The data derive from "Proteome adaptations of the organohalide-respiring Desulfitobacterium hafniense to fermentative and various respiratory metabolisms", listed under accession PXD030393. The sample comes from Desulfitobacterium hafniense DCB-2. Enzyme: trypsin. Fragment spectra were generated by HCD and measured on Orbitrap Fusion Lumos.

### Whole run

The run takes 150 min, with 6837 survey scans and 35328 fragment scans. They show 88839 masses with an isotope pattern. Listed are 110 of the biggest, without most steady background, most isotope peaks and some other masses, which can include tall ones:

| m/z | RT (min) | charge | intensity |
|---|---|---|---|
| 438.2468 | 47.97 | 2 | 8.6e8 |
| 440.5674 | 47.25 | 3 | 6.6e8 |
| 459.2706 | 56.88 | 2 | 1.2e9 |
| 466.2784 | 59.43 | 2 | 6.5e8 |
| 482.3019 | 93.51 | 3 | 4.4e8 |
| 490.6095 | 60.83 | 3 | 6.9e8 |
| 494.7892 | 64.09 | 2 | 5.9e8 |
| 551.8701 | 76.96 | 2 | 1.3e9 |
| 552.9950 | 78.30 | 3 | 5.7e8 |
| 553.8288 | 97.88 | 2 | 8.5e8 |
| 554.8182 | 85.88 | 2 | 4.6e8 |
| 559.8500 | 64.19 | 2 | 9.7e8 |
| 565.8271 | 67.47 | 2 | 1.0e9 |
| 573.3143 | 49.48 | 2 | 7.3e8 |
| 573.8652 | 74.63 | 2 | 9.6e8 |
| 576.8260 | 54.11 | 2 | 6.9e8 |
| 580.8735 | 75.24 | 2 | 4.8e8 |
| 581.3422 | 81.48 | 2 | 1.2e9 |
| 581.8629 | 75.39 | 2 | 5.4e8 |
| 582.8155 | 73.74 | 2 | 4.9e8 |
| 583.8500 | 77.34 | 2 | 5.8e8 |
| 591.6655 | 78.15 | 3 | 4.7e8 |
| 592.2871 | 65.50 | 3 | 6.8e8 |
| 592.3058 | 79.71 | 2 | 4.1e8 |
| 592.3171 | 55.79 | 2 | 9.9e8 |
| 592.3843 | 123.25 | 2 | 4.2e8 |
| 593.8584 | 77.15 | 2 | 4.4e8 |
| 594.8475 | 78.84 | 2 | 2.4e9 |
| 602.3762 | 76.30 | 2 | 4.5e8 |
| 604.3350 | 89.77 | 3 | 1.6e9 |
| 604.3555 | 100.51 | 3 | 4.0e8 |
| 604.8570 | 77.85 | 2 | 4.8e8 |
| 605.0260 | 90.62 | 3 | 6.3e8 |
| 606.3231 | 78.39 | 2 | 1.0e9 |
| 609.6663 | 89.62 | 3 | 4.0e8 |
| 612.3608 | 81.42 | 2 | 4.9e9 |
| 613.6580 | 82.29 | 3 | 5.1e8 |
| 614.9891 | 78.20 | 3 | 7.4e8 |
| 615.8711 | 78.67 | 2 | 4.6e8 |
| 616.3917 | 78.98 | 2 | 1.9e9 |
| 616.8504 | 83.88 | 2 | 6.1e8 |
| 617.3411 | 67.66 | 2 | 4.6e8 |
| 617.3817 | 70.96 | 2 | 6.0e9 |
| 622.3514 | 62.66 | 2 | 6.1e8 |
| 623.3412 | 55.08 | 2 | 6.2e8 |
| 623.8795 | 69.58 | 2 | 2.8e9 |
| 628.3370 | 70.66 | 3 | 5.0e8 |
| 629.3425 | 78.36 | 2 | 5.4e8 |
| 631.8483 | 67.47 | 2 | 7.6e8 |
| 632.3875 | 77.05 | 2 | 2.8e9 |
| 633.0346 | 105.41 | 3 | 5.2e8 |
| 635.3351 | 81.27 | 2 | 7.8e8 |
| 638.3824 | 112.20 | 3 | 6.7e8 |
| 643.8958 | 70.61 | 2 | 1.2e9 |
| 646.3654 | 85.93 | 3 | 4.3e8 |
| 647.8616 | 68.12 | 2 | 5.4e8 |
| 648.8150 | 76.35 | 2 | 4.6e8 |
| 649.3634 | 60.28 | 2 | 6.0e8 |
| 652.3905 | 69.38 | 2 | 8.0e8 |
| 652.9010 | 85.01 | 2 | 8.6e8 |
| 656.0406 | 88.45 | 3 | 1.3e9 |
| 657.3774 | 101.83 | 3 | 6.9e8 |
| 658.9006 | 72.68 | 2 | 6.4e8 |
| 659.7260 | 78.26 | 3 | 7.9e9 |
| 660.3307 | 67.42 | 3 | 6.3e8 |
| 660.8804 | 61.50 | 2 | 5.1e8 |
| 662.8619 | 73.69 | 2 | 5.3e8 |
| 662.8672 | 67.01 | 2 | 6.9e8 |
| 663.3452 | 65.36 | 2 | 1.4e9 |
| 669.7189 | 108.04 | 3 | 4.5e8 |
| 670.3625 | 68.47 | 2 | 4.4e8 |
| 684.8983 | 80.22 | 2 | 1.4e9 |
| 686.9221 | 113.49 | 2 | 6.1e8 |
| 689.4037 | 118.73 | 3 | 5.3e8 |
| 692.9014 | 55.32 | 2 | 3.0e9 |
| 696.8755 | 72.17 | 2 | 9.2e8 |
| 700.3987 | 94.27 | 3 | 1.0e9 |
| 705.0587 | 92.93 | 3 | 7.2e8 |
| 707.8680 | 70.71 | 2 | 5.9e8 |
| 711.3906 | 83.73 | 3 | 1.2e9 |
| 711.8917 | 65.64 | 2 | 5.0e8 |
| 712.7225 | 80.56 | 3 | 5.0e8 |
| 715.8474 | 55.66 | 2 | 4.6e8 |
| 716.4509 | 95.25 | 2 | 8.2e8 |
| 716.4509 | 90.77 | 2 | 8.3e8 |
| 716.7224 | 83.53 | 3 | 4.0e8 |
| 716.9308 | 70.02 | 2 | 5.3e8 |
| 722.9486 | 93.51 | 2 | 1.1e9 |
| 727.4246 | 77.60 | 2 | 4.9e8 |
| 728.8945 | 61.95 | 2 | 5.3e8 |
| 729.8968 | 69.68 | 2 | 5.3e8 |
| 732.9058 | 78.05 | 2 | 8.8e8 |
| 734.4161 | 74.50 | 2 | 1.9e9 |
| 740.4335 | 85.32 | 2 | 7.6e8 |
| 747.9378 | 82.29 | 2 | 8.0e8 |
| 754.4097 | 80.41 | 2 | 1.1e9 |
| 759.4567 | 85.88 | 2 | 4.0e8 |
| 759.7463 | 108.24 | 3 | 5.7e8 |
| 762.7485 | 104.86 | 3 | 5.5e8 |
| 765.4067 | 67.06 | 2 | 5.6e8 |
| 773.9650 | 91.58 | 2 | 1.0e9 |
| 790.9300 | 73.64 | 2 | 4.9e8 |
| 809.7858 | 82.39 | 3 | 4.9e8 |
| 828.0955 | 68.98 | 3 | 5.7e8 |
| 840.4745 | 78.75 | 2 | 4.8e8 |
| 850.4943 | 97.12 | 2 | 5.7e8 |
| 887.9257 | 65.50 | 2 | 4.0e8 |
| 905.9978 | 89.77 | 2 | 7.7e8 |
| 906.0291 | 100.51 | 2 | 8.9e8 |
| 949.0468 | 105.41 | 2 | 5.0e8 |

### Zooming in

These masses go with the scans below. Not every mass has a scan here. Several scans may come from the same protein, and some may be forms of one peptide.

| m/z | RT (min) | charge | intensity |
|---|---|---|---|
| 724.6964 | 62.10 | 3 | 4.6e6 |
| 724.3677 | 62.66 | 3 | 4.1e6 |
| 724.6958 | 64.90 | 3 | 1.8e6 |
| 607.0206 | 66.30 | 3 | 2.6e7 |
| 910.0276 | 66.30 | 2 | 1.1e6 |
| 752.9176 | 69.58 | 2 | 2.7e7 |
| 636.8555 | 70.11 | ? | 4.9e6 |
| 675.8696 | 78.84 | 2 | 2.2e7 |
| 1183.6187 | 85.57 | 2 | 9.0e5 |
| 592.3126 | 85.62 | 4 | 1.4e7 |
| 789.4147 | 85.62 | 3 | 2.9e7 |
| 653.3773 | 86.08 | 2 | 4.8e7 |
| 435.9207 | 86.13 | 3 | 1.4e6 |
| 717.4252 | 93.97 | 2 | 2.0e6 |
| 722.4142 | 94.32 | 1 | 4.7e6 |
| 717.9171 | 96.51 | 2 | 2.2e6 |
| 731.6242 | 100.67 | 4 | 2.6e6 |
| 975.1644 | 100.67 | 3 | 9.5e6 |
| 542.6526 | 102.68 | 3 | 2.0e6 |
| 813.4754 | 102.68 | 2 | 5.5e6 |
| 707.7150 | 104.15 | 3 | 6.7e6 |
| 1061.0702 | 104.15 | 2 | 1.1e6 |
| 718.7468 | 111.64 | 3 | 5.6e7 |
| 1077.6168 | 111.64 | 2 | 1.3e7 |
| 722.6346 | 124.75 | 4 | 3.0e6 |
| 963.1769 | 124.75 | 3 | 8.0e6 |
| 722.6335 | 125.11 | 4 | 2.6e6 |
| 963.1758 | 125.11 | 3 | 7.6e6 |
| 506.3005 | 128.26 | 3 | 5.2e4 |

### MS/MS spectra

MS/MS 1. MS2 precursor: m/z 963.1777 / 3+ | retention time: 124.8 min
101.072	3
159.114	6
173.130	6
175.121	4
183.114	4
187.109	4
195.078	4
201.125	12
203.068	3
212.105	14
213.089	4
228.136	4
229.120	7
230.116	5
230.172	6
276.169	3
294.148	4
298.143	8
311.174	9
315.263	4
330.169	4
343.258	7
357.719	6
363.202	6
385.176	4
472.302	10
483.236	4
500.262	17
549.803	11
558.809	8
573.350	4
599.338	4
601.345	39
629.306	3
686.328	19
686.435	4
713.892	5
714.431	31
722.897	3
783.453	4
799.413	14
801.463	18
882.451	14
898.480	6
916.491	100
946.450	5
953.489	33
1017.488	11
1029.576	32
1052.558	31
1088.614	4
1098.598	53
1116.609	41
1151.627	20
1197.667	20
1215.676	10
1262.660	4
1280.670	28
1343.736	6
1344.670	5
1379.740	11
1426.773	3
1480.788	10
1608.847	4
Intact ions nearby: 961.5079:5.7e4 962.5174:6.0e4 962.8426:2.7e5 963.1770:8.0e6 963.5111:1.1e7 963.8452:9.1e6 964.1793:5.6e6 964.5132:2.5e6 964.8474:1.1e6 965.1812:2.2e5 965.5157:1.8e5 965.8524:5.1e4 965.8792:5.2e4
Interpretation: (+229.16)-IEEISDLSVQTVEVVAM(+15.99)LGEHSTR
P(correct): 0.99
Peak annotations:
* 101.072 = imm. Q
* 159.114 = internal SV-CO
* 173.130 = internal IS-CO
* 175.121 = y1
* 183.114 = internal IS-H2O
* 187.109 = internal SV
* 201.125 = internal IS
* 203.068 = internal SD
* 212.105 = internal QT-H2O
* 228.136 = internal VQ
* 229.120 = internal DL
* 230.116 = internal QT
* 230.172 = intact tag
* 276.169 = y2
* 315.263 = a1
* 330.169 = internal EIS
* 343.258 = b1
* 363.202 = y3
* 472.302 = b2
* 483.236 = y4-NH3
* 500.262 = y4
* 573.350 = a3
* 601.345 = b3
* 629.306 = y5
* 686.328 = y6
* 686.435 = a4
* 714.431 = b4
* 783.453 = b5-H2O
* 799.413 = y7
* 801.463 = b5
* 882.451 = y8-CH4SO
* 898.480 = b6-H2O
* 916.491 = b6
* 946.450 = y8
* 953.489 = y9-CH4SO
* 1017.488 = y9
* 1029.576 = b7
* 1052.558 = y10-CH4SO
* 1088.614 = a8
* 1098.598 = b8-H2O
* 1116.609 = b8
* 1151.627 = y11-CH4SO
* 1197.667 = b9-H2O
* 1215.676 = b9
* 1280.670 = y12-CH4SO
* 1343.736 = b10
* 1344.670 = y12
* 1379.740 = y13-CH4SO
* 1426.773 = b11-H2O
* 1480.788 = y14-CH4SO
* 1608.847 = y15-CH4SO

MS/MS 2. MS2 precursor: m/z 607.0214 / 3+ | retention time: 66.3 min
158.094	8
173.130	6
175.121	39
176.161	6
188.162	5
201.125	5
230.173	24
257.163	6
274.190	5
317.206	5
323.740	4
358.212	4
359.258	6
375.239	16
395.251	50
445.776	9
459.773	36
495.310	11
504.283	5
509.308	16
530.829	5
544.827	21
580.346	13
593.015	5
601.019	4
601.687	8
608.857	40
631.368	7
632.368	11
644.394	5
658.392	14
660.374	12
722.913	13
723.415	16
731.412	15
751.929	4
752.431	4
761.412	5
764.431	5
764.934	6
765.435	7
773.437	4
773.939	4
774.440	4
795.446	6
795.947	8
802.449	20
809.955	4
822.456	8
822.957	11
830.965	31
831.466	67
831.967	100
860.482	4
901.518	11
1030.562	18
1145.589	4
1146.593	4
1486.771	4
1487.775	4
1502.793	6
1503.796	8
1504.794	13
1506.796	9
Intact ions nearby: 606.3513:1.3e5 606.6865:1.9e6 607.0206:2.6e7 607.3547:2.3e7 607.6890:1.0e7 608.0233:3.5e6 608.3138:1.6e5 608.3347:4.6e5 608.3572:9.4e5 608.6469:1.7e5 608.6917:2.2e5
Interpretation: (+229.16)-SK(+229.16)DEVAAGVETVR
P(correct): 0.99
Peak annotations:
* 158.094 = y1-NH3
* 173.130 = internal TV-CO
* 175.121 = y1
* 201.125 = internal TV
* 230.173 = intact tag
* 257.163 = y2-NH3
* 274.190 = y2
* 317.206 = b1
* 358.212 = y3-NH3
* 375.239 = y3
* 395.251 = b3++
* 459.773 = b4++
* 504.283 = y4
* 509.308 = b5++
* 544.827 = b6++
* 580.346 = b7++
* 601.019 = parent-H2O+++
* 608.857 = b8++
* 658.392 = b9++
* 660.374 = y6
* 722.913 = b10++
* 723.415 = b10++ iso1
* 731.412 = y7
* 751.929 = y12++
* 752.431 = y12++ iso1
* 764.431 = b11-H2O++
* 764.934 = b11-H2O++ iso1
* 765.435 = b11-H2O++ iso2
* 773.437 = b11++
* 773.939 = b11++ iso1
* 774.440 = b11++ iso2
* 802.449 = y8
* 901.518 = y9
* 1030.562 = y10
* 1145.589 = y11
* 1146.593 = y11 iso1

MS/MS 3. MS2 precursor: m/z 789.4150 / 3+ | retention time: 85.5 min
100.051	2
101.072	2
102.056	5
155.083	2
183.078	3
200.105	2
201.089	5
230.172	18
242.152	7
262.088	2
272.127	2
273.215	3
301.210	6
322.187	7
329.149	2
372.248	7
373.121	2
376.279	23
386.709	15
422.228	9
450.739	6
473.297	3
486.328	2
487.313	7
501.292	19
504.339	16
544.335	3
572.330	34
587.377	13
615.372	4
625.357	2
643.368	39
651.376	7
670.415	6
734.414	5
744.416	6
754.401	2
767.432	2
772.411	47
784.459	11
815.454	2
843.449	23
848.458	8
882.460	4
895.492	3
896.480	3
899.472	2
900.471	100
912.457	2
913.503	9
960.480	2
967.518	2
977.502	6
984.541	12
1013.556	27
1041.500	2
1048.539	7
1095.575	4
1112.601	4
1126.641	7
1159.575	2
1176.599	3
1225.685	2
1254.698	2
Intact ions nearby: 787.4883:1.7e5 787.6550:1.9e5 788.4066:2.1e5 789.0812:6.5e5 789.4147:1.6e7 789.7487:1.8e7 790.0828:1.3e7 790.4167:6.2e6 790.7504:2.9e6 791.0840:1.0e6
Interpretation: (+229.16)-AAEAAEAGLLQAENM(+15.99)M(+15.99)QK(+229.16)
P(correct): 0.99
Peak annotations:
* 101.072 = imm. Q
* 102.056 = imm. E
* 183.078 = internal AE-H2O
* 200.105 = internal QA
* 201.089 = internal AE
* 230.172 = intact tag
* 242.152 = internal LQ
* 262.088 = internal NM(+15.99)
* 272.127 = internal AEA
* 273.215 = a1
* 301.210 = b1
* 329.149 = internal QAE
* 372.248 = b2
* 376.279 = y1
* 473.297 = a3
* 486.328 = y2-H2O
* 487.313 = y2-NH3
* 501.292 = b3
* 504.339 = y2
* 544.335 = a4
* 572.330 = b4
* 587.377 = y3-CH4SO
* 615.372 = a5
* 625.357 = b5-H2O
* 643.368 = b5
* 651.376 = y3
* 734.414 = y4-CH4SO
* 744.416 = a6
* 754.401 = b6-H2O
* 772.411 = b6
* 815.454 = a7
* 843.449 = b7
* 848.458 = y5-CH4SO
* 882.460 = b8-H2O
* 900.471 = b8
* 912.457 = y5
* 977.502 = y6-CH4SO
* 1013.556 = b9
* 1041.500 = y6
* 1048.539 = y7-CH4SO
* 1126.641 = b10
* 1176.599 = y8-CH4SO
* 1254.698 = b11

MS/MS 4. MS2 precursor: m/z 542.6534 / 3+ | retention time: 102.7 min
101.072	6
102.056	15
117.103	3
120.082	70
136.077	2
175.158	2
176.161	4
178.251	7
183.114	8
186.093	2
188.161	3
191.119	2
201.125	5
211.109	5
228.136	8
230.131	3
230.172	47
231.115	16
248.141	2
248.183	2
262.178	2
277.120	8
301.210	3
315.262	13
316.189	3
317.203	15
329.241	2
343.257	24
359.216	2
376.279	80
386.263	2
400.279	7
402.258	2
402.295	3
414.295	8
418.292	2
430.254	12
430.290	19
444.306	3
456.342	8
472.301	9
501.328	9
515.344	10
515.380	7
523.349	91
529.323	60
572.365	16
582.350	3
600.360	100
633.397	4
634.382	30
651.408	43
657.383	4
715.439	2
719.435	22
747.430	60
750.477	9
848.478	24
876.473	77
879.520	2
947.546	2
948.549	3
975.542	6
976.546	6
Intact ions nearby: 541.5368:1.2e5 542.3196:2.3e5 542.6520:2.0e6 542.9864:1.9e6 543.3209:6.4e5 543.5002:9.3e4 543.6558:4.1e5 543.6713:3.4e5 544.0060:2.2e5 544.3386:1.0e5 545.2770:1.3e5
Interpretation: (+229.16)-IGEAFEVQFK(+229.16)
P(correct): 0.99
Peak annotations:
* 101.072 = imm. Q
* 102.056 = imm. E
* 120.082 = imm. F
* 228.136 = internal VQ
* 230.172 = intact tag
* 262.178 = y2++
* 277.120 = internal FE
* 315.262 = a1
* 343.257 = b1
* 376.279 = y1
* 400.279 = b2
* 501.328 = a3
* 523.349 = y2
* 529.323 = b3
* 572.365 = a4
* 582.350 = b4-H2O
* 600.360 = b4
* 633.397 = y3-H2O
* 634.382 = y3-NH3
* 651.408 = y3
* 719.435 = a5
* 747.430 = b5
* 750.477 = y4
* 848.478 = a6
* 876.473 = b6
* 879.520 = y5
* 947.546 = a7
* 975.542 = b7
* 976.546 = b7 iso1

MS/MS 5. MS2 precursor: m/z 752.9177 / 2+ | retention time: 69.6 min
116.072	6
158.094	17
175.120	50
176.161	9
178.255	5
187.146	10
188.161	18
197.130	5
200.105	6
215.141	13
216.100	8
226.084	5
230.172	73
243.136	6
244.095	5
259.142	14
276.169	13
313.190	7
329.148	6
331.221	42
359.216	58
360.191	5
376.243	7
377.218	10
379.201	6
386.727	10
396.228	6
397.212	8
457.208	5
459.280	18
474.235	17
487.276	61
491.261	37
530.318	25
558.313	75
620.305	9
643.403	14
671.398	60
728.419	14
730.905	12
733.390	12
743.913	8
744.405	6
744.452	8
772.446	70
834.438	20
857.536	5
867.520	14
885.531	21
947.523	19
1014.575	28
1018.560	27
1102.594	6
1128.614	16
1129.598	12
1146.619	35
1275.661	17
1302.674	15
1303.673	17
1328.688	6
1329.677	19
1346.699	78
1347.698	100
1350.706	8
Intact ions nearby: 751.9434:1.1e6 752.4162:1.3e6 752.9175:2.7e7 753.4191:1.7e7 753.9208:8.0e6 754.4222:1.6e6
Interpretation: (+229.16)-EQALTLENTTR
P(correct): 0.99
Peak annotations:
* 158.094 = y1-NH3
* 175.120 = y1
* 187.146 = internal LT-CO
* 197.130 = internal LT-H2O
* 200.105 = internal QA
* 215.141 = internal LT
* 216.100 = internal NT
* 226.084 = internal EN-H2O
* 230.172 = intact tag
* 243.136 = internal LE
* 244.095 = internal EN
* 259.142 = y2-NH3
* 276.169 = y2
* 313.190 = internal QAL
* 331.221 = a1
* 359.216 = b1
* 360.191 = y3-NH3
* 377.218 = y3
* 459.280 = a2
* 474.235 = y4-NH3
* 487.276 = b2
* 491.261 = y4
* 530.318 = a3
* 558.313 = b3
* 620.305 = y5
* 643.403 = a4
* 671.398 = b4
* 733.390 = y6
* 743.913 = parent-H2O++
* 744.405 = parent-NH3++
* 744.452 = a5
* 772.446 = b5
* 834.438 = y7
* 857.536 = a6
* 867.520 = b6-H2O
* 885.531 = b6
* 947.523 = y8
* 1014.575 = b7
* 1018.560 = y9
* 1128.614 = b8
* 1129.598 = y10-NH3
* 1146.619 = y10

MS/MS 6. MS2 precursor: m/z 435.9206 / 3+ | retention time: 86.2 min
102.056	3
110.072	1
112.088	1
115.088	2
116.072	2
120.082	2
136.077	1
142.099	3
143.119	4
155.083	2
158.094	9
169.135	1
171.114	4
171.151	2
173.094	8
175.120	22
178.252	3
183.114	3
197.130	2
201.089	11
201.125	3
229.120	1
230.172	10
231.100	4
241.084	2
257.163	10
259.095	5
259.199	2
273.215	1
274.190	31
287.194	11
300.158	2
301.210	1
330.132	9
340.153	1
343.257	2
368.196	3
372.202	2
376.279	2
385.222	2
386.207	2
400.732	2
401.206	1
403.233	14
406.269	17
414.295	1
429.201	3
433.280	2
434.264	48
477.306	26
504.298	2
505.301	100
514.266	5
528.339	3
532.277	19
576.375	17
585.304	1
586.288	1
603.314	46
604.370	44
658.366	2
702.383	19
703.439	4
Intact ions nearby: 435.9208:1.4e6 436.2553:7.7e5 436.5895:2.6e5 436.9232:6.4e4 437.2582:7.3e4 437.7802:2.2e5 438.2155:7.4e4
Interpretation: (+229.16)-GFAVVAEEVR
P(correct): 0.99
Peak annotations:
* 102.056 = imm. E
* 112.088 = imm. R-NH3
* 120.082 = imm. F
* 143.119 = internal AV-CO
* 158.094 = y1-NH3
* 171.114 = internal AV
* 173.094 = internal AE-CO
* 175.120 = y1
* 201.089 = internal AE
* 201.125 = internal EV-CO
* 229.120 = internal EV
* 230.172 = intact tag
* 231.100 = internal EE-CO
* 241.084 = internal EE-H2O
* 257.163 = y2-NH3
* 259.095 = internal EE
* 259.199 = a1
* 274.190 = y2
* 287.194 = b1
* 300.158 = internal VAE
* 330.132 = internal AEE
* 385.222 = y3-H2O
* 386.207 = y3-NH3
* 403.233 = y3
* 406.269 = a2
* 429.201 = internal VAEE
* 434.264 = b2
* 477.306 = a3
* 505.301 = b3
* 514.266 = y4-H2O
* 532.277 = y4
* 576.375 = a4
* 585.304 = y5-H2O
* 586.288 = y5-NH3
* 603.314 = y5
* 604.370 = b4
* 702.383 = y6
* 703.439 = b5

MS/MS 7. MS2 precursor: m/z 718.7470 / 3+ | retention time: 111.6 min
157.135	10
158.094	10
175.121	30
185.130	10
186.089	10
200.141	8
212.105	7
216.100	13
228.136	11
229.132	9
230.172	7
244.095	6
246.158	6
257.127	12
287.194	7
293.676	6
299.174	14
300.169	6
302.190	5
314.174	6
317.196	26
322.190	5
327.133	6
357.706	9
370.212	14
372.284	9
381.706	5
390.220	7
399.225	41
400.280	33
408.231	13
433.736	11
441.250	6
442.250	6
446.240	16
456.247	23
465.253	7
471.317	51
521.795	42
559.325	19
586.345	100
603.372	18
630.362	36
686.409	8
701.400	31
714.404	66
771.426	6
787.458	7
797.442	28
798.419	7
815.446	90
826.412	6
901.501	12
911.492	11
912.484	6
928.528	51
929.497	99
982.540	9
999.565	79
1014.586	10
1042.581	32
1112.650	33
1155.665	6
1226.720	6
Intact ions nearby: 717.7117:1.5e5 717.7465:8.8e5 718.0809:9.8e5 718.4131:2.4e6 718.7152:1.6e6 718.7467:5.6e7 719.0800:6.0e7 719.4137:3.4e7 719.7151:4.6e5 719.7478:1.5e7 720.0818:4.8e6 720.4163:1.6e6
Interpretation: (+229.16)-GIADQTNLLALNAAIEAAR
P(correct): 0.50
Competing matches: (+229.16)-GLADQTNLLALNAAIEAAR [0.50]
Leucine and isoleucine cannot be told apart here.
Peak annotations (first sequence):
* 157.135 = internal IA-CO
* 158.094 = y1-NH3
* 175.121 = y1
* 185.130 = internal IA
* 186.089 = internal NA
* 200.141 = internal NL-CO
* 216.100 = internal TN
* 228.136 = internal NL
* 229.132 = y2-NH3
* 230.172 = intact tag
* 244.095 = internal DQ
* 246.158 = y2
* 257.127 = internal NAA
* 287.194 = b1
* 299.174 = internal ALN
* 300.169 = y3-NH3
* 314.174 = internal AIE
* 317.196 = y3
* 370.212 = internal ALNA
* 372.284 = a2
* 400.280 = b2
* 446.240 = y4
* 471.317 = b3
* 559.325 = y5
* 586.345 = b4
* 630.362 = y6
* 686.409 = a5
* 701.400 = y7
* 714.404 = b5
* 787.458 = a6
* 797.442 = b6-H2O
* 798.419 = b6-NH3
* 815.446 = b6
* 901.501 = a7
* 911.492 = b7-H2O
* 928.528 = y9
* 929.497 = b7
* 982.540 = y10-NH3
* 999.565 = y10
* 1014.586 = a8
* 1042.581 = b8
* 1112.650 = y11
* 1155.665 = b9

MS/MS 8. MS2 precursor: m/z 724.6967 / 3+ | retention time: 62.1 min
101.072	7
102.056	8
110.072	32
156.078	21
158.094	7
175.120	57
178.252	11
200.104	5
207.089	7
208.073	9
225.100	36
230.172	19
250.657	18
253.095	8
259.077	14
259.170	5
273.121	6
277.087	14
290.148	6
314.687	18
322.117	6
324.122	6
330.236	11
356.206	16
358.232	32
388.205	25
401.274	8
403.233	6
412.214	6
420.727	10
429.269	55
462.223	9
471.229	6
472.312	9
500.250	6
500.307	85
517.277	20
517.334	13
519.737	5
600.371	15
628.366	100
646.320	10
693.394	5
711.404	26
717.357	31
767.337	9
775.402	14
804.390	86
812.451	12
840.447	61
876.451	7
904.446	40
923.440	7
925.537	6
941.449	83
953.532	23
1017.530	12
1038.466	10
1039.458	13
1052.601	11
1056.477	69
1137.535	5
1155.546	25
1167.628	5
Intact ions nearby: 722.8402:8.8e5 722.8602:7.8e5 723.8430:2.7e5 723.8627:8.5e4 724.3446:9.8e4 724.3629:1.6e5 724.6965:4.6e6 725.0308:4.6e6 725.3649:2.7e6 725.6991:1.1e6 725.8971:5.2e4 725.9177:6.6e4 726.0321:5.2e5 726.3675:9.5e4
Interpretation: (+229.16)-QAAQM(+15.99)ELVN(+0.98)HSAENLDR
P(correct): 0.99
Peak annotations:
* 101.072 = imm. Q
* 102.056 = imm. E
* 110.072 = imm. H
* 158.094 = y1-NH3
* 175.120 = y1
* 200.104 = internal AQ
* 207.089 = internal HS-H2O
* 225.100 = internal HS
* 230.172 = intact tag
* 253.095 = internal N(+0.98)H
* 259.077 = internal M(+15.99)E-H2O
* 273.121 = y2-NH3
* 277.087 = internal M(+15.99)E
* 290.148 = y2
* 330.236 = a1
* 358.232 = b1
* 401.274 = a2
* 403.233 = y3
* 429.269 = b2
* 462.223 = y8-H2O++
* 471.229 = y8++
* 472.312 = a3
* 500.250 = y4-NH3
* 500.307 = b3
* 517.277 = y4
* 519.737 = y9-H2O++
* 600.371 = a4
* 628.366 = b4
* 646.320 = y5
* 711.404 = b5-CH4SO
* 717.357 = y6
* 775.402 = b5
* 804.390 = y7
* 840.447 = b6-CH4SO
* 876.451 = a6
* 904.446 = b6
* 923.440 = y8-H2O
* 941.449 = y8
* 953.532 = b7-CH4SO
* 1017.530 = b7
* 1038.466 = y9-H2O
* 1039.458 = y9-NH3
* 1052.601 = b8-CH4SO
* 1056.477 = y9
* 1137.535 = y10-H2O
* 1155.546 = y10
* 1167.628 = b9-CH4SO

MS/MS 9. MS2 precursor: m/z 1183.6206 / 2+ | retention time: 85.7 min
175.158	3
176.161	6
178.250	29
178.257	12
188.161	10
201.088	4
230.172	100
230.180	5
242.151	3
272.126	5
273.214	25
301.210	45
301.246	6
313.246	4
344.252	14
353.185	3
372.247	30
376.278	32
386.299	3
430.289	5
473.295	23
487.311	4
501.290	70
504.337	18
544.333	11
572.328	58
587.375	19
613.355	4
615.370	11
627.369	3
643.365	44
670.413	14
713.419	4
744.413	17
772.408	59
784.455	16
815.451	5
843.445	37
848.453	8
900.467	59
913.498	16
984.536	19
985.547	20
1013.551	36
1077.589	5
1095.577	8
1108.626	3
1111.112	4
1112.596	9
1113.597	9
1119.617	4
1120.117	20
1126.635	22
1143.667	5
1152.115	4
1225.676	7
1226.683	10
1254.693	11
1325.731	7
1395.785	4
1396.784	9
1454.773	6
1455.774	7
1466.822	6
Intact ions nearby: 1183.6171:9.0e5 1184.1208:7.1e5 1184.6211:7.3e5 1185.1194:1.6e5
The same neutral mass as scan 3, in a different charge state and at about the same time. Shared peaks include scan 3's b6, b7, b8, b9, b10, b11, y1 and y2.
Interpretation: (+229.16)-AAEAAEAGLLQAENM(+15.99)M(+15.99)QK(+229.16)
P(correct): 0.99
Peak annotations:
* 201.088 = internal AE
* 230.172 = intact tag
* 242.151 = internal LQ
* 272.126 = internal AEA
* 273.214 = a1
* 301.210 = b1
* 344.252 = a2
* 372.247 = b2
* 376.278 = y1
* 473.295 = a3
* 487.311 = y2-NH3
* 501.290 = b3
* 504.337 = y2
* 544.333 = a4
* 572.328 = b4
* 587.375 = y3-CH4SO
* 615.370 = a5
* 643.365 = b5
* 744.413 = a6
* 772.408 = b6
* 815.451 = a7
* 843.445 = b7
* 848.453 = y5-CH4SO
* 900.467 = b8
* 1013.551 = b9
* 1108.626 = b10-H2O
* 1126.635 = b10
* 1254.693 = b11
* 1325.731 = b12
* 1454.773 = b13
* 1455.774 = b13 iso1

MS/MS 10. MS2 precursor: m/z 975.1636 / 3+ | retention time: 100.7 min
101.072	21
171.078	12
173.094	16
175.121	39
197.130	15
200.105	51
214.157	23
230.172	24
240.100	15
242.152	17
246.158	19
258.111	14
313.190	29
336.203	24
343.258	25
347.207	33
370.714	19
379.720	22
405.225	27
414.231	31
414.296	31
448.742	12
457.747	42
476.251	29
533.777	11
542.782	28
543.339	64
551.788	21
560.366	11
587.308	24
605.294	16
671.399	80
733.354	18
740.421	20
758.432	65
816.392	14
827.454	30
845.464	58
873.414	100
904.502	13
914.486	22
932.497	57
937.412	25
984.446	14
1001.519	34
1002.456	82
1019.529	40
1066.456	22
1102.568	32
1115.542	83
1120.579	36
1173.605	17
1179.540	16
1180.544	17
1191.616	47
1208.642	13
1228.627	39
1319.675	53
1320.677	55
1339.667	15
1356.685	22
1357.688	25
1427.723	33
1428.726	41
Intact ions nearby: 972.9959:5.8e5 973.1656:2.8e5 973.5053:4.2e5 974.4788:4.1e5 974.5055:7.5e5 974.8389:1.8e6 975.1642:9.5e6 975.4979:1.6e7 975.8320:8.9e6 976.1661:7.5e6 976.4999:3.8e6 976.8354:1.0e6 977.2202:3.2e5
Interpretation: (+229.16)-LAEQSSSSTAQIAQLIEGM(+15.99)QEETAR
P(correct): 0.99
Peak annotations:
* 101.072 = imm. Q
* 173.094 = internal TA
* 175.121 = y1
* 200.105 = internal AQ
* 214.157 = internal QI-CO
* 230.172 = intact tag
* 240.100 = internal EQ-H2O
* 242.152 = internal QI
* 246.158 = y2
* 258.111 = internal EQ
* 313.190 = internal AQI
* 343.258 = b1
* 347.207 = y3
* 414.296 = b2
* 476.251 = y4
* 543.339 = b3
* 605.294 = y5
* 671.399 = b4
* 733.354 = y6
* 740.421 = b5-H2O
* 758.432 = b5
* 816.392 = y7-CH4SO
* 827.454 = b6-H2O
* 845.464 = b6
* 873.414 = y8-CH4SO
* 904.502 = a7
* 914.486 = b7-H2O
* 932.497 = b7
* 937.412 = y8
* 1001.519 = b8-H2O
* 1002.456 = y9-CH4SO
* 1019.529 = b8
* 1066.456 = y9
* 1102.568 = b9-H2O
* 1115.542 = y10-CH4SO
* 1120.579 = b9
* 1173.605 = b10-H2O
* 1179.540 = y10
* 1180.544 = y10 iso1
* 1191.616 = b10
* 1228.627 = y11-CH4SO
* 1319.675 = b11
* 1320.677 = b11 iso1
* 1356.685 = y12-CH4SO
* 1357.688 = y12-CH4SO iso1
* 1427.723 = y13-CH4SO
* 1428.726 = y13-CH4SO iso1

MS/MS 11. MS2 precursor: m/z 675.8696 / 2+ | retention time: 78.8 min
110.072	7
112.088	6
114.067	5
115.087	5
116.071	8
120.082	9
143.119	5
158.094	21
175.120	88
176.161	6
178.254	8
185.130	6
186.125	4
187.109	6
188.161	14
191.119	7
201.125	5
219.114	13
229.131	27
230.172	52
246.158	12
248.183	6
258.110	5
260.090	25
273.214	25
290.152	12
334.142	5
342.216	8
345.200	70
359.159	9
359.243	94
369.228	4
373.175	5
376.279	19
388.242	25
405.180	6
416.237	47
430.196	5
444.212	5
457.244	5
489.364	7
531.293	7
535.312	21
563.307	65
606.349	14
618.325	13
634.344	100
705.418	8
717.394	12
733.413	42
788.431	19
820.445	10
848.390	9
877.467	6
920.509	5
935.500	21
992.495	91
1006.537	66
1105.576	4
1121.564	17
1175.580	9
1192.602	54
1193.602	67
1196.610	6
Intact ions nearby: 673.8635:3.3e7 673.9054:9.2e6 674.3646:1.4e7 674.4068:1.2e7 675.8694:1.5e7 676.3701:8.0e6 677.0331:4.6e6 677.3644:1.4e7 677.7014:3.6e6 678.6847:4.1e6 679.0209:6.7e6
Interpretation: (+229.16)-DAFAVSGDIAR
P(correct): 0.99
Peak annotations:
* 112.088 = imm. R-NH3
* 120.082 = imm. F
* 158.094 = y1-NH3
* 175.120 = y1
* 185.130 = internal IA
* 187.109 = internal VS
* 191.119 = internal AF-CO
* 219.114 = internal AF
* 229.131 = y2-NH3
* 230.172 = intact tag
* 246.158 = y2
* 260.090 = internal SGD
* 290.152 = internal AFA
* 342.216 = y3-NH3
* 345.200 = b1
* 359.159 = internal VSGD
* 359.243 = y3
* 373.175 = internal SGDI
* 388.242 = a2
* 416.237 = b2
* 457.244 = y4-NH3
* 531.293 = y5
* 535.312 = a3
* 563.307 = b3
* 606.349 = a4
* 618.325 = y6
* 634.344 = b4
* 705.418 = a5
* 717.394 = y7
* 733.413 = b5
* 788.431 = y8
* 820.445 = b6
* 877.467 = b7
* 935.500 = y9
* 992.495 = b8
* 1006.537 = y10
* 1105.576 = b9

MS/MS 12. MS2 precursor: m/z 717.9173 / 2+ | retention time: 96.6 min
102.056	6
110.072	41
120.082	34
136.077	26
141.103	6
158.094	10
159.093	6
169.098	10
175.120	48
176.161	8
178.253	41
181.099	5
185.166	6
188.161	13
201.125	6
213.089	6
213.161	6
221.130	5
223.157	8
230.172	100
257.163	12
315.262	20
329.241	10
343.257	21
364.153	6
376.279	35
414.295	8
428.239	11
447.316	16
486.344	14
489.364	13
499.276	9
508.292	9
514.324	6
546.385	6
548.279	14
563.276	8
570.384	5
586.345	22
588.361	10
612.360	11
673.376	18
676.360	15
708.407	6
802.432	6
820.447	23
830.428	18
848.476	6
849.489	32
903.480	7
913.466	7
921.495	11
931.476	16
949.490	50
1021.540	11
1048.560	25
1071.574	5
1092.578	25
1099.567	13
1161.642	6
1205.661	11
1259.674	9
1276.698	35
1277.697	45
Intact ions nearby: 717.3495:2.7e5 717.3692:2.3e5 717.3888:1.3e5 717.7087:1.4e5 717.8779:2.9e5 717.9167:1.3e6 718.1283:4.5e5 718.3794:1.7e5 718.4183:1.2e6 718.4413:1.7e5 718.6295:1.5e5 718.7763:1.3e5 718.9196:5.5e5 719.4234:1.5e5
Interpretation: (+229.16)-LAGDSFQ(+0.98)VIVR
P(correct): 0.99
Peak annotations:
* 120.082 = imm. F
* 158.094 = y1-NH3
* 175.120 = y1
* 230.172 = intact tag
* 257.163 = y2-NH3
* 315.262 = a1
* 343.257 = b1
* 364.153 = internal SFQ(+0.98)
* 414.295 = b2
* 486.344 = y4
* 586.345 = b4
* 673.376 = b5
* 802.432 = b6-H2O
* 820.447 = b6
* 849.489 = y7
* 921.495 = a7
* 931.476 = b7-H2O
* 949.490 = b7
* 1021.540 = y9
* 1048.560 = b8
* 1092.578 = y10
* 1161.642 = b9

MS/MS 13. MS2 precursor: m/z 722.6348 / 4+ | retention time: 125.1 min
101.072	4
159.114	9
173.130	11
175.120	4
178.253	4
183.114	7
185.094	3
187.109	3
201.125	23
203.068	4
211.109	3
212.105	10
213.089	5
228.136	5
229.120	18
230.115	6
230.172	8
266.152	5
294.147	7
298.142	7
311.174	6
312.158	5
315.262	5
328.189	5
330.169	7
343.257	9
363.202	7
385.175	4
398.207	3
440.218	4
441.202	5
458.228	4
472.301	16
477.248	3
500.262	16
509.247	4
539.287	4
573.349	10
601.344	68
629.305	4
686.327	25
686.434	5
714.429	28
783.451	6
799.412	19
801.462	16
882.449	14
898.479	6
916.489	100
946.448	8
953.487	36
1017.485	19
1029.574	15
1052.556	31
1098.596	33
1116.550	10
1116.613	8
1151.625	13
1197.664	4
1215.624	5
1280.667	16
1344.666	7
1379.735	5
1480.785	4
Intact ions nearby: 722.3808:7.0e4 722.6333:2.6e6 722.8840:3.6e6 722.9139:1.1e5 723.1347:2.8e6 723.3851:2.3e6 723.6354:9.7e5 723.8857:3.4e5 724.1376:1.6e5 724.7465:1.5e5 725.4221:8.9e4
Same neutral mass as scan 1, at another charge and at about the same time. Recurring here: scan 1's y3, y4, y5, y6, y7, y8, y9 and y12.
Interpretation: (+229.16)-IEEISDLSVQTVEVVAM(+15.99)LGEHSTR
P(correct): 0.99
Peak annotations:
* 101.072 = imm. Q
* 159.114 = internal SV-CO
* 173.130 = internal IS-CO
* 175.120 = y1
* 183.114 = internal IS-H2O
* 187.109 = internal SV
* 201.125 = internal IS
* 203.068 = internal SD
* 212.105 = internal QT-H2O
* 228.136 = internal VQ
* 229.120 = internal DL
* 230.115 = internal QT
* 230.172 = intact tag
* 312.158 = internal EIS-H2O
* 315.262 = a1
* 328.189 = internal VEV
* 330.169 = internal EIS
* 343.257 = b1
* 363.202 = y3
* 458.228 = internal QTVE
* 472.301 = b2
* 477.248 = y9-CH4SO++
* 500.262 = y4
* 509.247 = y9++
* 573.349 = a3
* 601.344 = b3
* 629.305 = y5
* 686.327 = y6
* 686.434 = a4
* 714.429 = b4
* 783.451 = b5-H2O
* 799.412 = y7
* 801.462 = b5
* 882.449 = y8-CH4SO
* 898.479 = b6-H2O
* 916.489 = b6
* 946.448 = y8
* 953.487 = y9-CH4SO
* 1017.485 = y9
* 1029.574 = b7
* 1052.556 = y10-CH4SO
* 1098.596 = b8-H2O
* 1116.550 = y10
* 1116.613 = b8
* 1151.625 = y11-CH4SO
* 1197.664 = b9-H2O
* 1215.624 = y11
* 1280.667 = y12-CH4SO
* 1344.666 = y12
* 1379.735 = y13-CH4SO
* 1480.785 = y14-CH4SO

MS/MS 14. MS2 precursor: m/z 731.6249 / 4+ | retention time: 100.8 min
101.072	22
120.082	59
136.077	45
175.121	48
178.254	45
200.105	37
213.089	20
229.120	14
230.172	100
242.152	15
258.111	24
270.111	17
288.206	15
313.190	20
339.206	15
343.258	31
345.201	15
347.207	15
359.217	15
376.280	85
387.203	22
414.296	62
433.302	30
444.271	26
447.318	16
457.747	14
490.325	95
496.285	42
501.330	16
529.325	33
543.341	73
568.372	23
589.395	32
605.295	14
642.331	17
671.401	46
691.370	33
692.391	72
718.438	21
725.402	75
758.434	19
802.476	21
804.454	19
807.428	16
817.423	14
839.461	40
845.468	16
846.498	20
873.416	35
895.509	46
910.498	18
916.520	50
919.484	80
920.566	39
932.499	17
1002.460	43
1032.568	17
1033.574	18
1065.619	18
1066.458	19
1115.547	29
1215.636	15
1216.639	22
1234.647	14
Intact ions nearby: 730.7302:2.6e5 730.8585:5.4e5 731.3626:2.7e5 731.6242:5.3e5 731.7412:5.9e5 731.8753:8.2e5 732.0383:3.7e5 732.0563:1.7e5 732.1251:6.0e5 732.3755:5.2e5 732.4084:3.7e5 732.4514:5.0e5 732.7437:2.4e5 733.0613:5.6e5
The same neutral mass as scan 10, in a different charge state and at about the same time. The peaks in common include that scan's b4, b5, b6, b7, y1, y3, y5 and y9.
Interpretation: (+229.16)-LAEQSSSSTAQIAQLIEGM(+15.99)QEETAR
P(correct): 0.90
Peak annotations:
* 101.072 = imm. Q
* 175.121 = y1
* 230.172 = intact tag
* 343.258 = b1
* 347.207 = y3
* 414.296 = b2
* 543.341 = b3
* 605.295 = y5
* 671.401 = b4
* 758.434 = b5
* 845.468 = b6
* 873.416 = y8-CH4SO
* 932.499 = b7
* 1002.460 = y9-CH4SO
* 1066.458 = y9
* 1115.547 = y10-CH4SO

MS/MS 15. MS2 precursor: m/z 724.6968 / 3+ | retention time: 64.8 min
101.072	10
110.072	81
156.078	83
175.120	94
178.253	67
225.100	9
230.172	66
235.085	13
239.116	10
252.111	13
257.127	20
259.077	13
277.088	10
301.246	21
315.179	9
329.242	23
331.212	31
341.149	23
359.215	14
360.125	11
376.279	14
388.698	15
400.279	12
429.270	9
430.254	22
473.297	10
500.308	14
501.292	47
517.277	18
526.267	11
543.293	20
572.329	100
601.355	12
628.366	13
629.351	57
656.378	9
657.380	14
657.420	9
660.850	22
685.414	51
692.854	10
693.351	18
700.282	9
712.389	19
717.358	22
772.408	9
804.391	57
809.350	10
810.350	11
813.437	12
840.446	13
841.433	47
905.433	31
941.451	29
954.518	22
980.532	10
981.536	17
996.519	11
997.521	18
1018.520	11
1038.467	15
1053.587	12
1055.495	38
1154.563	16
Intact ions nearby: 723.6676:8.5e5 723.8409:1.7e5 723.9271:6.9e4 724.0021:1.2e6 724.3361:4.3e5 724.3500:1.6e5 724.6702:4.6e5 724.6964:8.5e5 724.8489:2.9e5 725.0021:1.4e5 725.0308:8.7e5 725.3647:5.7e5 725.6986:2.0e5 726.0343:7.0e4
The same precursor as scan 8, but 3 min later. A modification may sit on another residue here, which would move the fragments between the two sites. The peaks in common include that scan's y1, y4, y6, y7 and y8.
Interpretation: (+229.16)-Q(+0.98)AAQM(+15.99)ELVNHSAENLDR
P(correct): 0.99
Peak annotations:
* 101.072 = imm. Q
* 110.072 = imm. H
* 175.120 = y1
* 230.172 = intact tag
* 359.215 = b1
* 430.254 = b2
* 473.297 = a3
* 501.292 = b3
* 517.277 = y4
* 601.355 = a4
* 629.351 = b4
* 712.389 = b5-CH4SO
* 717.358 = y6
* 804.391 = y7
* 841.433 = b6-CH4SO
* 905.433 = b6
* 941.451 = y8
* 954.518 = b7-CH4SO
* 1018.520 = b7
* 1038.467 = y9-NH3
* 1053.587 = b8-CH4SO
* 1055.495 = y9
* 1154.563 = y10

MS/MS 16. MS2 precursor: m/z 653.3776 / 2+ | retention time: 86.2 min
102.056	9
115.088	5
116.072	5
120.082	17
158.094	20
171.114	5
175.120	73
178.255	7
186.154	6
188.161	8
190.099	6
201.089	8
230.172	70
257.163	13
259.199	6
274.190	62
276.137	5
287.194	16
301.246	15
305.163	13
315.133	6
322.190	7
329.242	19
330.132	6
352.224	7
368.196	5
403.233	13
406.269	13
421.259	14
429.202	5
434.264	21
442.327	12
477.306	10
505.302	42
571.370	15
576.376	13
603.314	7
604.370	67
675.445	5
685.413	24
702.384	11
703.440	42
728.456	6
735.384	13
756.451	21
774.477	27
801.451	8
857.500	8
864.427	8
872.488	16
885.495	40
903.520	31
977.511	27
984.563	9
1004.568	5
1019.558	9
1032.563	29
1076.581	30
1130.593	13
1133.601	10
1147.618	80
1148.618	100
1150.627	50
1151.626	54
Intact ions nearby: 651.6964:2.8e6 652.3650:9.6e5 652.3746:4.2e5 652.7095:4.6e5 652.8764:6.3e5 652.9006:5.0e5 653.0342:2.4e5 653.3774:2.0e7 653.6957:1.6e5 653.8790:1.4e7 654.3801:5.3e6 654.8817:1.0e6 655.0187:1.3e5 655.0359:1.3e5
The same neutral mass as scan 6, at another charge and at about the same time. Recurring here: that scan's b3, b4, b5, y1, y2, y3, y5 and y6.
Interpretation: (+229.16)-GFAVVAEEVR
P(correct): 0.99
Peak annotations:
* 102.056 = imm. E
* 120.082 = imm. F
* 158.094 = y1-NH3
* 171.114 = internal AV
* 175.120 = y1
* 201.089 = internal AE
* 230.172 = intact tag
* 257.163 = y2-NH3
* 259.199 = a1
* 274.190 = y2
* 287.194 = b1
* 330.132 = internal AEE
* 403.233 = y3
* 406.269 = a2
* 429.202 = internal VAEE
* 434.264 = b2
* 477.306 = a3
* 505.302 = b3
* 576.376 = a4
* 603.314 = y5
* 604.370 = b4
* 675.445 = a5
* 702.384 = y6
* 703.440 = b5
* 774.477 = b6
* 801.451 = y7
* 872.488 = y8
* 903.520 = b7
* 1004.568 = a8
* 1019.558 = y9
* 1032.563 = b8

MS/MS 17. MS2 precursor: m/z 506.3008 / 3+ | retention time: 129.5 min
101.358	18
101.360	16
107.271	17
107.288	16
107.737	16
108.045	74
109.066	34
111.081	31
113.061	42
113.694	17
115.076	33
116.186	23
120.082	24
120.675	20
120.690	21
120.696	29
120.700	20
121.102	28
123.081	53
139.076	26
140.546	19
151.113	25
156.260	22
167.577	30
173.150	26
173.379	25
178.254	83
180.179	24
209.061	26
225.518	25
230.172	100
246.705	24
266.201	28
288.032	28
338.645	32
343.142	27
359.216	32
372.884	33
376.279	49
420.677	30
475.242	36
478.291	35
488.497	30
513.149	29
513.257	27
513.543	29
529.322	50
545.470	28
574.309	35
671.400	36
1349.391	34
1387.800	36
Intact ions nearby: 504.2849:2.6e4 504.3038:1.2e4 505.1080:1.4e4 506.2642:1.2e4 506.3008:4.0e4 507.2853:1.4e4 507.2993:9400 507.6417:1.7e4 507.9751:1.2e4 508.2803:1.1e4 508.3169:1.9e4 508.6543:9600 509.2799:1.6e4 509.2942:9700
Interpretation: no reliable match

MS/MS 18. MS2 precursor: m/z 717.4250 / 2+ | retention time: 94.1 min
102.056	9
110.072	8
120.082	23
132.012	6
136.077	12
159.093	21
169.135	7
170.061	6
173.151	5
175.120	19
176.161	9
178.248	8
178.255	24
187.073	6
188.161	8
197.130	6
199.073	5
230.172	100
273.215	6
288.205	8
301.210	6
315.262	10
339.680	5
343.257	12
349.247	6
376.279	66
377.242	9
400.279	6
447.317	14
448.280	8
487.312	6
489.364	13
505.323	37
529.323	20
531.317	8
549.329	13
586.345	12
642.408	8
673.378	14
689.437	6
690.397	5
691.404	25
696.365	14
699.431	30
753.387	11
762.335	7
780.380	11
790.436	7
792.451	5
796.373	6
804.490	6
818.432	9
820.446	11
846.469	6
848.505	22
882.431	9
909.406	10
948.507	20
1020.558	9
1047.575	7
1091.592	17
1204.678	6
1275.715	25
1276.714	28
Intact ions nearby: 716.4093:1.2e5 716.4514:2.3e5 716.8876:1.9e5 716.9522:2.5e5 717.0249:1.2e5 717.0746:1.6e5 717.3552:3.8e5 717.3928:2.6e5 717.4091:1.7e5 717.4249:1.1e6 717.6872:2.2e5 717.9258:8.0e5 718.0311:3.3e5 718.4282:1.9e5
Relative to scan 12, this peptide measures about 0.98 Da lighter. Shared peaks include scan 12's b1, b4, b5, b6 and y1. Shifted by that mass: scan 12's b7 to 948.507, b8 to 1047.575, y7 to 848.505, y9 to 1020.558, y10 to 1091.592.
Interpretation: (+229.16)-LAGDSFQVIVR
P(correct): 0.99
Peak annotations:
* 120.082 = imm. F
* 175.120 = y1
* 230.172 = intact tag
* 315.262 = a1
* 343.257 = b1
* 586.345 = b4
* 673.378 = b5
* 792.451 = a6
* 820.446 = b6
* 848.505 = y7
* 948.507 = b7
* 1020.558 = y9
* 1047.575 = b8
* 1091.592 = y10

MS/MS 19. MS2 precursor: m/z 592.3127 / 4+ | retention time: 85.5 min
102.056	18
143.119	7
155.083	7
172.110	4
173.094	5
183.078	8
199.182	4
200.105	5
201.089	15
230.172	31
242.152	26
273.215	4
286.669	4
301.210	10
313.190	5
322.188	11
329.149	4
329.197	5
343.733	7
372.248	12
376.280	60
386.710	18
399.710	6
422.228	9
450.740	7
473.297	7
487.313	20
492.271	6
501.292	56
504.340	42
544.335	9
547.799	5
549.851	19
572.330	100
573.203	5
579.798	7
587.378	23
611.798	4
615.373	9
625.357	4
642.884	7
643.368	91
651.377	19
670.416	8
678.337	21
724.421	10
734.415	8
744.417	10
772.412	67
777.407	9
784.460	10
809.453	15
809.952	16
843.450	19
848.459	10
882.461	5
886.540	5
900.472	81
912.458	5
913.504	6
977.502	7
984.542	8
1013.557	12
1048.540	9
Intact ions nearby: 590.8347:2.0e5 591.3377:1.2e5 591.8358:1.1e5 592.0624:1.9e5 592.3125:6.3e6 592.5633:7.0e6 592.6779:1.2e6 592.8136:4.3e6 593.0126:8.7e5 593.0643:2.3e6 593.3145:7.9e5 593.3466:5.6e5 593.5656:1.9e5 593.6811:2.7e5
The same neutral mass as scan 3, at another charge and at about the same time. Shared peaks include scan 3's b6, b7, b8, b9, y1, y2, y3 and y5.
Interpretation: (+229.16)-AAEAAEAGLLQAENM(+15.99)M(+15.99)QK(+229.16)
P(correct): 0.99
Peak annotations:
* 102.056 = imm. E
* 172.110 = internal QA-CO
* 173.094 = internal AE-CO
* 183.078 = internal AE-H2O
* 200.105 = internal QA
* 201.089 = internal AE
* 230.172 = intact tag
* 242.152 = internal LQ
* 273.215 = a1
* 301.210 = b1
* 313.190 = internal LQA
* 329.149 = internal QAE
* 372.248 = b2
* 376.280 = y1
* 399.710 = y4++
* 473.297 = a3
* 487.313 = y2-NH3
* 501.292 = b3
* 504.340 = y2
* 544.335 = a4
* 572.330 = b4
* 587.378 = y3-CH4SO
* 611.798 = y8-H2O++
* 615.373 = a5
* 625.357 = b5-H2O
* 643.368 = b5
* 651.377 = y3
* 734.415 = y4-CH4SO
* 744.417 = a6
* 772.412 = b6
* 843.450 = b7
* 848.459 = y5-CH4SO
* 882.461 = b8-H2O
* 900.472 = b8
* 912.458 = y5
* 977.502 = y6-CH4SO
* 1013.557 = b9
* 1048.540 = y7-CH4SO

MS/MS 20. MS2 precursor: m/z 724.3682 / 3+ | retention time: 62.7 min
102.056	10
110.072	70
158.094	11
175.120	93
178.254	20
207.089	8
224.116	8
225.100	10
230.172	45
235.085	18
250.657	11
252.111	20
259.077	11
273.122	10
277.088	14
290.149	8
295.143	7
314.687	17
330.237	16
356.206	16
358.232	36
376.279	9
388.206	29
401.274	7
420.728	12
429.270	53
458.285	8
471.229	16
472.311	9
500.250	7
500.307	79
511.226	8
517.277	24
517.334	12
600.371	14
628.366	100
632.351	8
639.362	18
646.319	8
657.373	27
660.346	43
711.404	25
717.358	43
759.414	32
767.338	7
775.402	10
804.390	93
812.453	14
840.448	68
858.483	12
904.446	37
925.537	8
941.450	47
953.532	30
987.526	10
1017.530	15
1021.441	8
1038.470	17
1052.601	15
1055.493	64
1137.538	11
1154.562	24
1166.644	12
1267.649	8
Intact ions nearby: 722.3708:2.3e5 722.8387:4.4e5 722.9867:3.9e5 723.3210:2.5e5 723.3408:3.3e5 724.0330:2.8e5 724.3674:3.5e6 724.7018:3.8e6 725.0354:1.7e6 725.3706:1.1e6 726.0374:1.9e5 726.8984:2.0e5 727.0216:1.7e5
Against scan 8, the neutral mass is about 0.99 Da lighter. The peaks in common include that scan's y1, y2, y4, y5, y6, y7, y8 and y8++. Shifted by that mass: scan 8's y9 to 1055.493, y10 to 1154.562.
Interpretation: (+229.16)-QAAQM(+15.99)ELVNHSAENLDR
P(correct): 0.99
Peak annotations:
* 102.056 = imm. E
* 110.072 = imm. H
* 158.094 = y1-NH3
* 175.120 = y1
* 207.089 = internal HS-H2O
* 224.116 = internal NH-CO
* 225.100 = internal HS
* 230.172 = intact tag
* 252.111 = internal NH
* 259.077 = internal M(+15.99)E-H2O
* 273.122 = y2-NH3
* 277.088 = internal M(+15.99)E
* 290.149 = y2
* 330.237 = a1
* 358.232 = b1
* 401.274 = a2
* 429.270 = b2
* 471.229 = y8++
* 472.311 = a3
* 500.250 = y4-NH3
* 500.307 = b3
* 517.277 = y4
* 600.371 = a4
* 628.366 = b4
* 646.319 = y5
* 711.404 = b5-CH4SO
* 717.358 = y6
* 775.402 = b5
* 804.390 = y7
* 840.448 = b6-CH4SO
* 904.446 = b6
* 941.450 = y8
* 953.532 = b7-CH4SO
* 1017.530 = b7
* 1038.470 = y9-NH3
* 1052.601 = b8-CH4SO
* 1055.493 = y9
* 1137.538 = y10-NH3
* 1154.562 = y10
* 1166.644 = b9-CH4SO
* 1267.649 = y11

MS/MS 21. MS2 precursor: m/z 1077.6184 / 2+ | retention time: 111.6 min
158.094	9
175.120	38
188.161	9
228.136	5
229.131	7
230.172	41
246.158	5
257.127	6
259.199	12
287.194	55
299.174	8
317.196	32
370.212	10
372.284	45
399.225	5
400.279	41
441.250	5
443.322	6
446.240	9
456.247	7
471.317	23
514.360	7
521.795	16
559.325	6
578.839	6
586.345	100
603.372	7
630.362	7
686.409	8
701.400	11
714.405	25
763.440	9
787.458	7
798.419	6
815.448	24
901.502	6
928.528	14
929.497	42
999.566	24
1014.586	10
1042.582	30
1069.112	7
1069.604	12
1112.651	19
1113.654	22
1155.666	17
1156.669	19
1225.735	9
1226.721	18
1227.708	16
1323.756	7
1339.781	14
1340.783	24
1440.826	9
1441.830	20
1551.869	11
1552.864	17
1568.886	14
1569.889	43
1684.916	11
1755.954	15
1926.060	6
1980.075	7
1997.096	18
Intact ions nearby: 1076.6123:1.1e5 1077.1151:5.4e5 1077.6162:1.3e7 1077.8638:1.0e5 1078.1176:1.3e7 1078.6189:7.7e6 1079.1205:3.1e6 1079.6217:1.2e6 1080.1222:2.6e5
Interpretation: (+229.16)-GIADQTNLLALNAAIEAAR
P(correct): 0.50
Competing matches: (+229.16)-GLADQTNLLALNAAIEAAR [0.50]
Leucine and isoleucine cannot be told apart here.
Peak annotations (first sequence):
* 158.094 = y1-NH3
* 175.120 = y1
* 228.136 = internal NL
* 229.131 = y2-NH3
* 230.172 = intact tag
* 246.158 = y2
* 257.127 = internal NAA
* 259.199 = a1
* 287.194 = b1
* 299.174 = internal ALN
* 317.196 = y3
* 370.212 = internal ALNA
* 372.284 = a2
* 400.279 = b2
* 443.322 = a3
* 446.240 = y4
* 471.317 = b3
* 559.325 = y5
* 586.345 = b4
* 630.362 = y6
* 686.409 = a5
* 701.400 = y7
* 714.405 = b5
* 787.458 = a6
* 798.419 = b6-NH3
* 815.448 = b6
* 901.502 = a7
* 928.528 = y9
* 929.497 = b7
* 999.566 = y10
* 1014.586 = a8
* 1042.582 = b8
* 1069.112 = parent-NH3++
* 1069.604 = parent-NH3++ iso1
* 1112.651 = y11
* 1113.654 = y11 iso1
* 1155.666 = b9
* 1156.669 = b9 iso1
* 1225.735 = y12
* 1339.781 = b11
* 1440.826 = y14
* 1551.869 = y15-NH3
* 1552.864 = y15-NH3 iso1
* 1568.886 = y15

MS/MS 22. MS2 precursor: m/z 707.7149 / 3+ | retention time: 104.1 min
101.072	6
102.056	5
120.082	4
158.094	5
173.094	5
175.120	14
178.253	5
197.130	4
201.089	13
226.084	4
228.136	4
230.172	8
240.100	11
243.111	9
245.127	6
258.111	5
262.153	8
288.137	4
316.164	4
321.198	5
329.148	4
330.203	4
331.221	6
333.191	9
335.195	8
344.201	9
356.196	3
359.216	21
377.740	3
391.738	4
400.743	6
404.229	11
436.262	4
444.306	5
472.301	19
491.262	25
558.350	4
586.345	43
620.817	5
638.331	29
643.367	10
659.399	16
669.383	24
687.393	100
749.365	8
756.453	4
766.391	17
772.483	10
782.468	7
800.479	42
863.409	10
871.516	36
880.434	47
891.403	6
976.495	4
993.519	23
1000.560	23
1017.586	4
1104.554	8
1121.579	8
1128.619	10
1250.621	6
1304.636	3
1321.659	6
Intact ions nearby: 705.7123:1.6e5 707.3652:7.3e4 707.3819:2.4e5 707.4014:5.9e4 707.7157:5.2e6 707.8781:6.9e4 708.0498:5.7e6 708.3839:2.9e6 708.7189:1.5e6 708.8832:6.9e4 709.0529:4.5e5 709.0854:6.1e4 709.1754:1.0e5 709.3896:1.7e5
Interpretation: (+229.16)-EINTLAEQLNQFSAASR
P(correct): 0.99
Peak annotations:
* 101.072 = imm. Q
* 102.056 = imm. E
* 120.082 = imm. F
* 158.094 = y1-NH3
* 173.094 = internal AE-CO
* 175.120 = y1
* 201.089 = internal AE
* 228.136 = internal IN
* 230.172 = intact tag
* 240.100 = internal EQ-H2O
* 243.111 = internal NQ
* 245.127 = y2-NH3
* 258.111 = internal EQ
* 262.153 = y2
* 316.164 = y3-NH3
* 329.148 = internal AEQ
* 331.221 = a1
* 333.191 = y3
* 356.196 = internal QLN
* 359.216 = b1
* 404.229 = y4
* 444.306 = a2
* 472.301 = b2
* 491.262 = y5
* 558.350 = a3
* 586.345 = b3
* 638.331 = y6
* 659.399 = a4
* 669.383 = b4-H2O
* 687.393 = b4
* 749.365 = y7-NH3
* 766.391 = y7
* 772.483 = a5
* 782.468 = b5-H2O
* 800.479 = b5
* 863.409 = y8-NH3
* 871.516 = b6
* 880.434 = y8
* 976.495 = y9-NH3
* 993.519 = y9
* 1000.560 = b7
* 1104.554 = y10-NH3
* 1121.579 = y10
* 1128.619 = b8
* 1250.621 = y11
* 1304.636 = y12-NH3
* 1321.659 = y12

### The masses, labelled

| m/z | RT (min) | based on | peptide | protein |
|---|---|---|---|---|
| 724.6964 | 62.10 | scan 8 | (+229.16)-QAAQM(+15.99)ELVN(+0.98)HSAENLDR | Methyl-accepting chemotaxis sensory transducer (B8FVW4) |
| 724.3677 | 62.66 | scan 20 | (+229.16)-QAAQM(+15.99)ELVNHSAENLDR | Methyl-accepting chemotaxis sensory transducer (B8FVW4) |
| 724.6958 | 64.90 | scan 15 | (+229.16)-Q(+0.98)AAQM(+15.99)ELVNHSAENLDR | Methyl-accepting chemotaxis sensory transducer (B8FVW4) |
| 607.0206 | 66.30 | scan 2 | (+229.16)-SK(+229.16)DEVAAGVETVR | Methyl-accepting chemotaxis sensory transducer (B8FVW4) |
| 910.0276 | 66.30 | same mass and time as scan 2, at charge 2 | (+229.16)-SK(+229.16)DEVAAGVETVR | Methyl-accepting chemotaxis sensory transducer (B8FVW4) |
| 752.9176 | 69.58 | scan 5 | (+229.16)-EQALTLENTTR | Methyl-accepting chemotaxis sensory transducer (B8FVW4) |
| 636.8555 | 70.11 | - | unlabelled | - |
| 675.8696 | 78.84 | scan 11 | (+229.16)-DAFAVSGDIAR | Methyl-accepting chemotaxis sensory transducer (B8FVW4) |
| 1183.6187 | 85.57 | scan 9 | (+229.16)-AAEAAEAGLLQAENM(+15.99)M(+15.99)QK(+229.16) | Methyl-accepting chemotaxis sensory transducer (B8FVW4) |
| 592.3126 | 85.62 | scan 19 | (+229.16)-AAEAAEAGLLQAENM(+15.99)M(+15.99)QK(+229.16) | Methyl-accepting chemotaxis sensory transducer (B8FVW4) |
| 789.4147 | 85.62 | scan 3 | (+229.16)-AAEAAEAGLLQAENM(+15.99)M(+15.99)QK(+229.16) | Methyl-accepting chemotaxis sensory transducer (B8FVW4) |
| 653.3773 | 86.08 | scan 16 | (+229.16)-GFAVVAEEVR | Methyl-accepting chemotaxis sensory transducer (B8FVW4) |
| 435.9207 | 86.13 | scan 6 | (+229.16)-GFAVVAEEVR | Methyl-accepting chemotaxis sensory transducer (B8FVW4) |
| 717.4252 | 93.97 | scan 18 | (+229.16)-LAGDSFQVIVR | Methyl-accepting chemotaxis sensory transducer (B8FVW4) |
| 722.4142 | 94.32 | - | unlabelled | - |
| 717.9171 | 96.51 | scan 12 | (+229.16)-LAGDSFQ(+0.98)VIVR | Methyl-accepting chemotaxis sensory transducer (B8FVW4) |
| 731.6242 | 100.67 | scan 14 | (+229.16)-LAEQSSSSTAQIAQLIEGM(+15.99)QEETAR | Methyl-accepting chemotaxis sensory transducer (B8FVW4) |
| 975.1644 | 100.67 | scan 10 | (+229.16)-LAEQSSSSTAQIAQLIEGM(+15.99)QEETAR | Methyl-accepting chemotaxis sensory transducer (B8FVW4) |
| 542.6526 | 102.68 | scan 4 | (+229.16)-IGEAFEVQFK(+229.16) | Methyl-accepting chemotaxis sensory transducer (B8FVW4) |
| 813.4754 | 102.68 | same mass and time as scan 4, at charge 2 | (+229.16)-IGEAFEVQFK(+229.16) | Methyl-accepting chemotaxis sensory transducer (B8FVW4) |
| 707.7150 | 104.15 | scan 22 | (+229.16)-EINTLAEQLNQFSAASR | Methyl-accepting chemotaxis sensory transducer (B8FVW4) |
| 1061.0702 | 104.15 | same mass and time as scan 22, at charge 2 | (+229.16)-EINTLAEQLNQFSAASR | Methyl-accepting chemotaxis sensory transducer (B8FVW4) |
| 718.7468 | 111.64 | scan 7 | (+229.16)-GIADQTNLLALNAAIEAAR (I or L uncertain) | Methyl-accepting chemotaxis sensory transducer (B8FVW4) |
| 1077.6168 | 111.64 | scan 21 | (+229.16)-GIADQTNLLALNAAIEAAR (I or L uncertain) | Methyl-accepting chemotaxis sensory transducer (B8FVW4) |
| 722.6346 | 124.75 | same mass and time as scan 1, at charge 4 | (+229.16)-IEEISDLSVQTVEVVAM(+15.99)LGEHSTR | Methyl-accepting chemotaxis sensory transducer (B8FVW4) |
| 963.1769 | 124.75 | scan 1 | (+229.16)-IEEISDLSVQTVEVVAM(+15.99)LGEHSTR | Methyl-accepting chemotaxis sensory transducer (B8FVW4) |
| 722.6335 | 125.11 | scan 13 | (+229.16)-IEEISDLSVQTVEVVAM(+15.99)LGEHSTR | Methyl-accepting chemotaxis sensory transducer (B8FVW4) |
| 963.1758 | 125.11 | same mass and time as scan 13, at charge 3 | (+229.16)-IEEISDLSVQTVEVVAM(+15.99)LGEHSTR | Methyl-accepting chemotaxis sensory transducer (B8FVW4) |
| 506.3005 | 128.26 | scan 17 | unlabelled | - |

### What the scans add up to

- Scans 1, 2, 3, 4, 5, 6, 7, 8, 9, 10, 11, 12, 13, 14, 15, 16, 18, 19, 20, 21 and 22: 12 peptides of Methyl-accepting chemotaxis sensory transducer (Dhaf_0686, B8FVW4). These scans cover residues 101-110, 142-152, 163-173, 199-240, 250-268, 275-284, 286-310, 318-358 and 395-411 of its 425 residues.